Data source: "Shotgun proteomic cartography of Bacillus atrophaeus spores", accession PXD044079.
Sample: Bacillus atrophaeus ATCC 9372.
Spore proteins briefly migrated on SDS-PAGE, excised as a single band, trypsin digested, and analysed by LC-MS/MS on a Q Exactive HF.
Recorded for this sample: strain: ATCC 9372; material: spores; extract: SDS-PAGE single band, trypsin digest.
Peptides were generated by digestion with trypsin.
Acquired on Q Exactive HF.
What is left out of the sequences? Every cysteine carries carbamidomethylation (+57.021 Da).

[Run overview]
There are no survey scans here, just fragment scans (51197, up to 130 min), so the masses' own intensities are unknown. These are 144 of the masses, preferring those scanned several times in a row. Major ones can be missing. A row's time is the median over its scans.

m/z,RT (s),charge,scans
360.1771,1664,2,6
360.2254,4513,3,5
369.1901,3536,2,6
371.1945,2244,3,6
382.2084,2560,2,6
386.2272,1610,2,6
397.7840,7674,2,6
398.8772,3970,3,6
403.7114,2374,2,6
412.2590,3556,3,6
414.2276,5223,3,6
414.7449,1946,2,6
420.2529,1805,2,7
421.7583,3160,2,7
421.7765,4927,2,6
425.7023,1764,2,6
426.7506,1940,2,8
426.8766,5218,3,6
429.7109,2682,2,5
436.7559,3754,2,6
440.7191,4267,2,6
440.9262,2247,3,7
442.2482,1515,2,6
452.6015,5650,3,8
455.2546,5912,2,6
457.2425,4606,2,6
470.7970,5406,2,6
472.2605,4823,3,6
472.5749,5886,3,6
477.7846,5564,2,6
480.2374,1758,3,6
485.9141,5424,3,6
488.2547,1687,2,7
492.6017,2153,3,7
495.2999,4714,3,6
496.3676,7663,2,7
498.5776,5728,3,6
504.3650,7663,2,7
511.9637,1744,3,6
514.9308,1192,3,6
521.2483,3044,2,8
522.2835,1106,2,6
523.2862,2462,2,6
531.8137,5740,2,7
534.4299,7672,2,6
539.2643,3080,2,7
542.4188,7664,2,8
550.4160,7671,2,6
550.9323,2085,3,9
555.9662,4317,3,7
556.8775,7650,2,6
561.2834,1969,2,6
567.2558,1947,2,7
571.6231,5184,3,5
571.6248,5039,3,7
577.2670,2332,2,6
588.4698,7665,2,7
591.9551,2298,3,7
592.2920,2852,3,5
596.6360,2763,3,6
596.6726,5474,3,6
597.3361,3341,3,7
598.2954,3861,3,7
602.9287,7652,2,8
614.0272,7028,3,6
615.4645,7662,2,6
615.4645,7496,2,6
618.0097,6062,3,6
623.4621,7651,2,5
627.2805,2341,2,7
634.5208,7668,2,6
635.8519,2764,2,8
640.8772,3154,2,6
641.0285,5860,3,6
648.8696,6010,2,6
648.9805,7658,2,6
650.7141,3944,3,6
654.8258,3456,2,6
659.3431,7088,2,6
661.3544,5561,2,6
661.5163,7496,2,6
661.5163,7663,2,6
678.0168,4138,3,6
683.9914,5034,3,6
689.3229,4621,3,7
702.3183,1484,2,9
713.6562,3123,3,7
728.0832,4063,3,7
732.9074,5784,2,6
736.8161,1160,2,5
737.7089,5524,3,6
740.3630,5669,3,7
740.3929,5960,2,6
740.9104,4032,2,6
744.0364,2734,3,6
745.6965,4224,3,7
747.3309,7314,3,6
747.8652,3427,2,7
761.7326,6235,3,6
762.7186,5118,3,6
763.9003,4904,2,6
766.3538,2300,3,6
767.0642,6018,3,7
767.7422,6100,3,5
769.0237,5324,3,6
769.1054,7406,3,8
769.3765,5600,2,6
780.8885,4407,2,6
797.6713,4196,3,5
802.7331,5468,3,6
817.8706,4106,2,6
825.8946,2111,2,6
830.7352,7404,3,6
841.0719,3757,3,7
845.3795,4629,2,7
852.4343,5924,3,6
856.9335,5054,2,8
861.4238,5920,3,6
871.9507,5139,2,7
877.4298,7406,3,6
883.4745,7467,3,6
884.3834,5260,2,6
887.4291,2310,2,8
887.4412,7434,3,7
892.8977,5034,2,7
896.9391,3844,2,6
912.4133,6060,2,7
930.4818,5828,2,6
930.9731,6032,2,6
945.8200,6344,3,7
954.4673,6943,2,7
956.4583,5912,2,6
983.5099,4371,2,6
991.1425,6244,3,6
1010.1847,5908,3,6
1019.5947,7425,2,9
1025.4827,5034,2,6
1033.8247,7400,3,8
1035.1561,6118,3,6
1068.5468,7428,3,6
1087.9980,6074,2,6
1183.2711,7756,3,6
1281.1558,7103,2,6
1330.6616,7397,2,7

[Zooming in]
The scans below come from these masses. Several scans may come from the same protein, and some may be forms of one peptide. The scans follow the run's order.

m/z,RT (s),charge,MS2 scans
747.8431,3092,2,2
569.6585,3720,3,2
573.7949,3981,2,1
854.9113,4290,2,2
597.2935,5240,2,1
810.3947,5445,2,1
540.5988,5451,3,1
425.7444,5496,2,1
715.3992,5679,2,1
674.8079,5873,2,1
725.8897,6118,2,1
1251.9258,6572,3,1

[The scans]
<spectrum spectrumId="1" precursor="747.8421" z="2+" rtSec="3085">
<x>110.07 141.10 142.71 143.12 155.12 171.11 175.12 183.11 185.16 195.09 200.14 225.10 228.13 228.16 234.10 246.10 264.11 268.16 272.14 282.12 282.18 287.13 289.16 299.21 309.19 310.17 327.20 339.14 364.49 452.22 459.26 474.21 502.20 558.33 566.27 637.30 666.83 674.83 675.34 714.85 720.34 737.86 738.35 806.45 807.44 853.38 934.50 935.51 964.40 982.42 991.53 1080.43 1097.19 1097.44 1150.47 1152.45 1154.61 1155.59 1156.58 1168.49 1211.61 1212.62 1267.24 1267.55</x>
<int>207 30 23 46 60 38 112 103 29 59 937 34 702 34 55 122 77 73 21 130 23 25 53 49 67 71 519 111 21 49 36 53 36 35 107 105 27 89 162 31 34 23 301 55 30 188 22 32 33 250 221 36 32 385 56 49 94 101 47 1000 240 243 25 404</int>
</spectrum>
Labelled peaks: y1 +R 175.12 | y2 +N 289.16 | y3 +Y 452.22 | y4 +N 566.27 | y5 +A 637.30 | y6 +T 738.35 | y7 +D 853.38 | y8 +E 982.42 | y9 +D 1097.44 | y10 +A 1168.49 | y11 +V 1267.55 | b2 +NL 228.13 | b3 +V 327.20 | y2-NH3 272.14 | y6-H2O 720.34 | y9-NH3 1080.43 | y10-H2O 1150.47 | b3-H2O 309.19 | b3-NH3 310.17 | a2 200.14 | a3 299.21 | internal-VA-CO 143.12 | internal-VA 171.11 | internal-TAN 287.13
Rank 1: NLVADEDTANYNR (high, 99%)
Source protein: Long-chain-fatty-acid--CoA ligase (BATR1942_12040, A0ABM5M014)
Probably co-isolated: GSHGYGQTFVNAVR, 2+, precursor 746.87. Ions: b3 282.12 | b4 339.14 | y4 459.26 | b5 502.20 | y5 558.33 | y7 806.45 | y9 991.53 | y11 1211.61

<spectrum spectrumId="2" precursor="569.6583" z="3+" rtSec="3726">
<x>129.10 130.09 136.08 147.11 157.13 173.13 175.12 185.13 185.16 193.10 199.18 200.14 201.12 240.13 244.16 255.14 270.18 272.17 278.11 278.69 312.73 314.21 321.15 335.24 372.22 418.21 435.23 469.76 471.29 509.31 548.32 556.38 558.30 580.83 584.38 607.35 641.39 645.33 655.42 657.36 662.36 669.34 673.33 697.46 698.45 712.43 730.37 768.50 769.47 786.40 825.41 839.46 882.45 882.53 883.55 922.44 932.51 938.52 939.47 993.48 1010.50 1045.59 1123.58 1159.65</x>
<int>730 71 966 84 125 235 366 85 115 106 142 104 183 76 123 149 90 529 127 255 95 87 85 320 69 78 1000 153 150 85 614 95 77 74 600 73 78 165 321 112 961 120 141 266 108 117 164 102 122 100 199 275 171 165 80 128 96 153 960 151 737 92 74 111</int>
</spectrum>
Labelled peaks: y1 +R 175.12 | y2 +P 272.17 | y3 +Y 435.23 | y4 +I 548.32 | y5 +N 662.36 | y7 +GY 882.45 | y8 +G 939.47 | y9 +A 1010.50 | y10 +I 1123.58 | b2^2 +KK 129.10 | b3 +D 372.22 | b4 +V 471.29 | b5 +I 584.38 | b6 +I 697.46 | b7 +A 768.50 | b11 1159.65 | y2-NH3 255.14 | y3-NH3 418.21 | y5-NH3 645.33 | y8-NH3 922.44 | y9-NH3 993.48 | a5 556.38 | internal-IA-CO 157.13 | internal-IA 185.13 | internal-YN 278.11 | imm. Y 136.08
Rank 1: KKDVIIAGGYNIYPR (high, 99%)
Source protein: Long-chain-fatty-acid--CoA ligase (BATR1942_12040, A0ABM5M014)

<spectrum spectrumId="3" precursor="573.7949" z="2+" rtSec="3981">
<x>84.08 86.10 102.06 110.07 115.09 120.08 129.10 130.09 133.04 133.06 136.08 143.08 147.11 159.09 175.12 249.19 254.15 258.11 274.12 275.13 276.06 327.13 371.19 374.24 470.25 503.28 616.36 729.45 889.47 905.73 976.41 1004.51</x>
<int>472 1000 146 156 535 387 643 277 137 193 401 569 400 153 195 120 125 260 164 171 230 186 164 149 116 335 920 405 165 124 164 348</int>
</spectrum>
Labelled peaks: y1 +K 147.11 | y3 +QV 374.24 | y4 +E 503.28 | y5 +L 616.36 | y6 +I 729.45 | y7 +C 889.47 | y8 +D 1004.51 | b2 +AA 143.08 | b3 +D 258.11 | y1-H2O 129.10 | y1-NH3 130.09 | a2 115.09 | internal-CI 274.12 | internal-DC 276.06 | internal-LEQ 371.19 | imm. K-NH3 84.08 | imm. L/I 86.10 | imm. E 102.06 | imm. C(cam) 133.04
Rank 1: AADCILEQVK (high, 99%)
Source protein: Glycosyltransferase (BATR1942_08380, A0ABM5LXI7)

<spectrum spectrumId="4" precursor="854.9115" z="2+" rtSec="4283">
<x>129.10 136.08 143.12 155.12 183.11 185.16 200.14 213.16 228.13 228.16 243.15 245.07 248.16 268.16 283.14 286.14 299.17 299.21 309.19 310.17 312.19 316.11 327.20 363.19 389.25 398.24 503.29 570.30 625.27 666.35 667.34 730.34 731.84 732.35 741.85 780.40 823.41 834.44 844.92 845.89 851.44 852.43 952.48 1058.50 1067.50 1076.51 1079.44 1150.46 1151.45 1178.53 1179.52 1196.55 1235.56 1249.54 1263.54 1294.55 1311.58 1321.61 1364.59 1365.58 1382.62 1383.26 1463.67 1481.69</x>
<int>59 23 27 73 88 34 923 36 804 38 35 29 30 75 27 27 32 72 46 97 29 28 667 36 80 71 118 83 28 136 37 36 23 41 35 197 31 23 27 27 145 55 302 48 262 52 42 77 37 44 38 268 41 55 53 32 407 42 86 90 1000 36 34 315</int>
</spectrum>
Against scan 1, this peptide measures about 214.14 Da heavier. Shared peaks include that scan's b2 and b3. Moved by the same mass: scan 1's y1 to 389.25 (y3 here), y2 to 503.29 (y4 here), y3 to 666.35 (y5 here), y4 to 780.40 (y6 here), y5 to 851.44 (y7 here).
Labelled peaks: y3 +RIT 389.25 | y4 +N 503.29 | y5 +Y 666.35 | y6 +N 780.40 | y7 +A 851.44 | y8 +T 952.48 | y9 +D 1067.50 | y10 +E 1196.55 | y11 +D 1311.58 | y12 +A 1382.62 | y13 +V 1481.69 | b2 +NL 228.13 | b3 +V 327.20 | b4 +A 398.24 | y10-H2O 1178.53 | y10-NH3 1179.52 | y11-NH3 1294.55 | y12-NH3 1365.58 | y13-H2O 1463.67 | b3-H2O 309.19 | b3-NH3 310.17 | a2 200.14 | a3 299.21 | internal-LV-CO 185.16 | internal-LV 213.16 | internal-DE 245.07 | internal-VAD 286.14 | internal-ADE 316.11 | imm. Y 136.08
Rank 1: NLVADEDTANYNRIT (high, 99%)
Source protein: Long-chain-fatty-acid--CoA ligase (BATR1942_12040, A0ABM5M014)

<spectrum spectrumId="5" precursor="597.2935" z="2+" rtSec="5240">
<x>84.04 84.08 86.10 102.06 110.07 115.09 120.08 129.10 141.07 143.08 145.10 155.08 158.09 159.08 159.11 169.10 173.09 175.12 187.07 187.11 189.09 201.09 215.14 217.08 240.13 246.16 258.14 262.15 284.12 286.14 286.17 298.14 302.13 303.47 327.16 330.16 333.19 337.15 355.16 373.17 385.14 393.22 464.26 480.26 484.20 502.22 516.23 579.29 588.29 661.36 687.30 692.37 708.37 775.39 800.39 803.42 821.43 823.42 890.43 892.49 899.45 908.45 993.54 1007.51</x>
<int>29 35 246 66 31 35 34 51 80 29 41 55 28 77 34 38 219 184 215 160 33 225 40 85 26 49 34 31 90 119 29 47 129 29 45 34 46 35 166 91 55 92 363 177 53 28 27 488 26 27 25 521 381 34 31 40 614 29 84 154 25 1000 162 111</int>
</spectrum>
Labelled peaks: y1 +R 175.12 | y2 +A 246.16 | y3 +F 393.22 | y4 +A 464.26 | y5 +D 579.29 | y6 +L 692.37 | y8 +SE 908.45 | y9 +V 1007.51 | b2 +AD 187.07 | b3 +V 286.14 | b4 +S 373.17 | b5 +E 502.22 | y1-NH3 158.09 | y8-H2O 890.43 | b4-H2O 355.16 | b5-H2O 484.20 | a2 159.08 | a3 258.14 | p-H2O^2 588.29 | internal-VS-CO 159.11 | internal-VS-H2O 169.10 | internal-VS 187.11 | internal-SE-CO 189.09 | internal-SE 217.08 | internal-SEL 330.16 | imm. E-H2O 84.04 | imm. L/I 86.10 | imm. E 102.06 | imm. F 120.08
Rank 1: ADVSELDAFAR (high, 99%)
Source protein: Long-chain-fatty-acid--CoA ligase (BATR1942_12040, A0ABM5M014)
Probably co-isolated: AETALEVFASR, 2+, precursor 597.31. Ions: b2 201.09 | y2 262.15 | b3 302.13 | y3 333.19 | y4 480.26 | y6 708.37 | y8 892.49 | y9 993.54

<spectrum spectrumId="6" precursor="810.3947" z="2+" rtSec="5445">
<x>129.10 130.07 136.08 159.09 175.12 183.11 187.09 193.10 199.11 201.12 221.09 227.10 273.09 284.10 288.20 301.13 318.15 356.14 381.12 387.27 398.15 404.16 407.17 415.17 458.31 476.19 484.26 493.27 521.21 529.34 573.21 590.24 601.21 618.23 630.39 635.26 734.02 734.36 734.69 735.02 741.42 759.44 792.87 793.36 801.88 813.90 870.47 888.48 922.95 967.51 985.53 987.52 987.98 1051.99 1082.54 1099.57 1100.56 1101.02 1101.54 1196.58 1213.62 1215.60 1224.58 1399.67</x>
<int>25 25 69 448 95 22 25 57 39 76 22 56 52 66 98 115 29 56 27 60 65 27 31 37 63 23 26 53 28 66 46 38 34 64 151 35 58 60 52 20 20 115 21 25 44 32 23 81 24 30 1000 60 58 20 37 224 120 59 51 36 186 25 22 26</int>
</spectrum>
Labelled peaks: y1 +R 175.12 | y2 +L 288.20 | y3 +V 387.27 | y4 +A 458.31 | y5 +A 529.34 | y6 +T 630.39 | y7 +E 759.44 | y8 +E 888.48 | y9 +P 985.53 | y9^2 493.27 | y10 +N 1099.57 | y11 +N 1213.62 | b2 +GY 221.09 | b3 +W 407.17 | b4 +N 521.21 | b5 +N 635.26 | y7-H2O 741.42 | y8-H2O 870.47 | y9-H2O 967.51 | y9-H2O^2 484.26 | y10-NH3 1082.54 | y11-NH3 1196.58 | b5-NH3 618.23 | a2 193.10 | p-NH3^2 801.88 | internal-PE-CO 199.11 | internal-PE 227.10 | internal-WN 301.13 | internal-PEE 356.14 | internal-WNN 415.17 | imm. Y 136.08 | imm. W 159.09
Rank 1: GYWNNPEETAAVLR (high, 99%)
Source protein: Long-chain-fatty-acid--CoA ligase (BATR1942_12040, A0ABM5M014)

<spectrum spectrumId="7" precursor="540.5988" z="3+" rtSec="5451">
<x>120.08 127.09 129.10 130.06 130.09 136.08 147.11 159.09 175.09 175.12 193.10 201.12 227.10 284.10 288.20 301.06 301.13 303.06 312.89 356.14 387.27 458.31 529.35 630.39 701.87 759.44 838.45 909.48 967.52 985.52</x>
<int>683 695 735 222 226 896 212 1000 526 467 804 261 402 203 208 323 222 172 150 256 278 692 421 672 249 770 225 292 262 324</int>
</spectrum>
Same neutral mass as scan 6, in a different charge state and at about the same time. The peaks in common include that scan's y1, y2, y3, y4, y5, y6, y7 and y9.
Labelled peaks: y1 +R 175.12 | y2 +L 288.20 | y3 +V 387.27 | y4 +A 458.31 | y5 +A 529.35 | y6 +T 630.39 | y7 +E 759.44 | y9 +PE 985.52 | y9-H2O 967.52 | a2 193.10 | internal-PE 227.10 | internal-WN 301.13 | internal-PEE 356.14 | imm. Y 136.08 | imm. W 159.09
Rank 1: GYWNNPEETAAVLR (high, 99%)
Source protein: Long-chain-fatty-acid--CoA ligase (BATR1942_12040, A0ABM5M014)

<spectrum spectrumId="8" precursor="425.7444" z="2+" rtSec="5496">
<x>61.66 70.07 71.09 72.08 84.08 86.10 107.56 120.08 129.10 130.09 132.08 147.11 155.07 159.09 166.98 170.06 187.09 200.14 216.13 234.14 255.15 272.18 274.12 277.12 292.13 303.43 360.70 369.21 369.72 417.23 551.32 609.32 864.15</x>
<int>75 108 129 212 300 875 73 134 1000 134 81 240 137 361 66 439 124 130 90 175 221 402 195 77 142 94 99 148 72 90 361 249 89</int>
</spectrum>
Labelled peaks: no assignments
Rank 1: unknown

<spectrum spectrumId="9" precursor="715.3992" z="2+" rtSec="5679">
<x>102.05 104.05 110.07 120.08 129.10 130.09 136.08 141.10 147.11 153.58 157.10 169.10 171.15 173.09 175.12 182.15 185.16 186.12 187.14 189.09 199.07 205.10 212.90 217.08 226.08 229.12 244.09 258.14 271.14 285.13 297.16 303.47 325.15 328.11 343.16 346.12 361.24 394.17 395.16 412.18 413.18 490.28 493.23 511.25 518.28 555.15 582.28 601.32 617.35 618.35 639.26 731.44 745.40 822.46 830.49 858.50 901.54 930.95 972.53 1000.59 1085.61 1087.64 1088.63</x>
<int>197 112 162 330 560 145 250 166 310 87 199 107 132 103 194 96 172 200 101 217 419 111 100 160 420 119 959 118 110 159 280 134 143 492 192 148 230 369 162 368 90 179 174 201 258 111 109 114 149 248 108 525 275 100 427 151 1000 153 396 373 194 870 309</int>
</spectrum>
Labelled peaks: y1 +K 147.11 | y3 +TI 361.24 | y4 +E 490.28 | y5 +Q 618.35 | y6 +L 731.44 | y7 +V 830.49 | y8 +A 901.54 | y9 +V 1000.59 | y10 +S 1087.64 | b2 +EN 244.09 | b3 +V 343.16 | y1-H2O 129.10 | y1-NH3 130.09 | y5-NH3 601.32 | b2-H2O 226.08 | b3-H2O 325.15 | b4-H2O 412.18 | b5-H2O 511.25 | b6-H2O 582.28 | a1 102.05 | internal-SVA 258.14
Rank 1: ENVSVAVLQETIK (high, 99%)
Source protein: Glycosyltransferase (BATR1942_08380, A0ABM5LXI7)
Probably co-isolated: DTELNLQVEIEK, 2+, precursor 715.87. Ions: b2 217.08 | b3 346.12 | y4 518.28 | y5 617.35 | y7 858.50

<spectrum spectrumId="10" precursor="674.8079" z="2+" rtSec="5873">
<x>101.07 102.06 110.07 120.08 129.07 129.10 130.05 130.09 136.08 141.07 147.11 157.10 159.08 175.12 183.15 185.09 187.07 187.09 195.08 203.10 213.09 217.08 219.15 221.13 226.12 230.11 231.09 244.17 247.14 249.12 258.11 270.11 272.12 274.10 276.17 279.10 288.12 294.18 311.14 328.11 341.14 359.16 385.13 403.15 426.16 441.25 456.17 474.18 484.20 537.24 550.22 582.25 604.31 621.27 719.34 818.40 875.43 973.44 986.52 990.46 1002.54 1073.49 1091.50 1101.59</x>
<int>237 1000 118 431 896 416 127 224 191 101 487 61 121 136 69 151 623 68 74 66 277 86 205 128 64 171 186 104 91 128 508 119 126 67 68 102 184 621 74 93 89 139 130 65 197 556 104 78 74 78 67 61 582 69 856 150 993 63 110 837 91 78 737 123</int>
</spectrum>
Labelled peaks: y1 +K 147.11 | y2 +F 294.18 | y3 +F 441.25 | y4 +Y 604.31 | y5 +D 719.34 | y6 +V 818.40 | y7 +G 875.43 | y8 +D 990.46 | y9 +T 1091.50 | b2 +AG 129.07 | b3 +E 258.11 | b4 +T 359.16 | b5 +D 474.18 | y1-H2O 129.10 | y1-NH3 130.09 | y2-H2O 276.17 | y9-H2O 1073.49 | b4-H2O 341.14 | b5-H2O 456.17 | a2 101.07 | a3 230.11 | internal-GV 157.10 | internal-GE-CO 159.08 | internal-GE 187.07 | internal-ET-CO 203.10 | internal-ET-H2O 213.09 | internal-TD 217.08 | internal-ET 231.09 | internal-GET-H2O 270.11 | internal-DGV 272.12 | internal-TDG 274.10 | internal-DY 279.10 | internal-GET 288.12 | internal-YF 311.14 | internal-GETD 403.15 | internal-DYF 426.16 | imm. E 102.06 | imm. F 120.08 | imm. Y 136.08
Rank 1: AGETDGVDYFFK (high, 99%)
Source protein: Guanylate kinase (gmk, A0ABN3Z819)

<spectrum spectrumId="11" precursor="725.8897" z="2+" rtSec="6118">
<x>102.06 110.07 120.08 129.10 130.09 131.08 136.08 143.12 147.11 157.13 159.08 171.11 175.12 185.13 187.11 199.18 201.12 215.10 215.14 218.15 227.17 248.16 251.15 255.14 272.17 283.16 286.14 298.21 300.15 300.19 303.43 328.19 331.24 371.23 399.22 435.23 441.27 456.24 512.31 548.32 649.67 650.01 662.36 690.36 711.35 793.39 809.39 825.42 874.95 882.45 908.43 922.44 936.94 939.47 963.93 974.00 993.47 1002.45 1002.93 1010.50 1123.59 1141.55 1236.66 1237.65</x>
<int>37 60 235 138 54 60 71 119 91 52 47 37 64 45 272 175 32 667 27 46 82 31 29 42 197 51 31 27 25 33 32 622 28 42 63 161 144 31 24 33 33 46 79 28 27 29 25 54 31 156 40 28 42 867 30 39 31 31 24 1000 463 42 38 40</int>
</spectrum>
Compared with scan 2, this peptide measures about 256.19 Da lighter. The peaks in common include scan 2's y2, y3, y4, y5, y7, y8, y9 and y10. Moved by the same mass: scan 2's b4 to 215.10 (b2 here), b5 to 328.19 (b3 here), b6 to 441.27 (b4 here), b7 to 512.31 (b5 here).
Labelled peaks: y1 +R 175.12 | y2 +P 272.17 | y3 +Y 435.23 | y4 +I 548.32 | y5 +N 662.36 | y6 +Y 825.42 | y7 +G 882.45 | y8 +G 939.47 | y9 +A 1010.50 | y10 +I 1123.59 | y11 +I 1236.66 | b2 +DV 215.10 | b3 +I 328.19 | b4 +I 441.27 | b5 +A 512.31 | y2-NH3 255.14 | y8-NH3 922.44 | y9-NH3 993.47 | a2 187.11 | a3 300.19 | internal-IA-CO 157.13 | internal-IA 185.13 | internal-II-CO 199.18 | internal-II 227.17 | internal-IIA 298.21 | imm. Y 136.08
Rank 1: DVIIAGGYNIYPR (high, 99%)
Source protein: Long-chain-fatty-acid--CoA ligase (BATR1942_12040, A0ABM5M014)

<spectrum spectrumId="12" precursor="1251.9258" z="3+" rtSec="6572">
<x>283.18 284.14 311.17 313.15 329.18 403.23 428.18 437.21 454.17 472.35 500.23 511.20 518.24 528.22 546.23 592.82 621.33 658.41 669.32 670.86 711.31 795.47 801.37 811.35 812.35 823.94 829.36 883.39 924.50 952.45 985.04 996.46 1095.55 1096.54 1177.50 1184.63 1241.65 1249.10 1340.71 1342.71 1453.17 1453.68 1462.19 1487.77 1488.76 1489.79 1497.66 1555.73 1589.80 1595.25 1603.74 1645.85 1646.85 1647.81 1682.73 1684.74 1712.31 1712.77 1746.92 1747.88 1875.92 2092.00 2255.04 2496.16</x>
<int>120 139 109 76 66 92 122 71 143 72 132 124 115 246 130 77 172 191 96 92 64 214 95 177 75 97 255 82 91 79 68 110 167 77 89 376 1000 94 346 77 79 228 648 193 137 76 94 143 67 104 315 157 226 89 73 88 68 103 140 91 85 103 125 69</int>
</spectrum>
Labelled peaks: y4 472.35 | y6 +GE 658.41 | y7 +H 795.47 | y8 +E 924.50 | y10 +PY 1184.63 | y10^2 592.82 | y11 +G 1241.65 | y11^2 621.33 | y12 +V 1340.71 | y12^2 670.86 | y13 +F 1487.77 | y15 +GT 1645.85 | y16 +T 1746.92 | y17 +E 1875.92 | y19 +SE 2092.00 | y20 +Y 2255.04 | y23 +AGI 2496.16 | y27^2 1462.19 | y29^2 +PW 1603.74 | y31^2 +GC 1712.31 | b4 329.18 | b6 +GC 546.23 | b8 +PW 829.36 | b15 1497.66 | y27-H2O^2 1453.17 | y27-NH3^2 1453.68 | y29-NH3^2 1595.25 | b4-H2O 311.17 | b6-H2O 528.22 | b8-H2O 811.35 | a6 518.24 | a8 801.37 | internal-PW 284.14 | internal-PNT 313.15 | internal-PNTD 428.18 | internal-HGEI 437.21 | internal-PWPNTD 711.31 | y15 13C 1646.85
Rank 1: AGSIGCPWPNTDAGIYSEETGTFVGPYEHGEIIVK via the M+2 peak (fairly high, 90%)
Source protein: Long-chain-fatty-acid--CoA ligase (BATR1942_12040, A0ABM5M014)

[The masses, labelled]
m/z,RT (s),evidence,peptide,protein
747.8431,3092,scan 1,NLVADEDTANYNR,Long-chain-fatty-acid--CoA ligase (A0ABM5M014)
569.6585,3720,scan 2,KKDVIIAGGYNIYPR,Long-chain-fatty-acid--CoA ligase (A0ABM5M014)
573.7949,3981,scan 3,AADCILEQVK,Glycosyltransferase (A0ABM5LXI7)
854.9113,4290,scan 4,NLVADEDTANYNRIT,Long-chain-fatty-acid--CoA ligase (A0ABM5M014)
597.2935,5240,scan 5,ADVSELDAFAR,Long-chain-fatty-acid--CoA ligase (A0ABM5M014)
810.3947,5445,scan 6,GYWNNPEETAAVLR,Long-chain-fatty-acid--CoA ligase (A0ABM5M014)
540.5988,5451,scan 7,GYWNNPEETAAVLR,Long-chain-fatty-acid--CoA ligase (A0ABM5M014)
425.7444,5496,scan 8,unlabelled,-
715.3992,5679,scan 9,ENVSVAVLQETIK,Glycosyltransferase (A0ABM5LXI7)
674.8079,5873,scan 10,AGETDGVDYFFK,gmk
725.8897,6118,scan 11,DVIIAGGYNIYPR,Long-chain-fatty-acid--CoA ligase (A0ABM5M014)
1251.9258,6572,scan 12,AGSIGCPWPNTDAGIYSEETGTFVGPYEHGEIIVK via the M+2 peak,Long-chain-fatty-acid--CoA ligase (A0ABM5M014)

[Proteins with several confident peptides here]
- Scans 1, 2, 4, 5, 6, 7, 11 and 12: 7 peptides of Long-chain-fatty-acid--CoA ligase (BATR1942_12040, A0ABM5M014). These scans cover residues 375-409, 416-429, 453-467, 508-518 and 548-562 of its 562 residues.
- Scans 3 and 9: 2 peptides of Glycosyltransferase (BATR1942_08380, A0ABM5LXI7). These scans cover residues 348-360 and 388-397 of its 405 residues.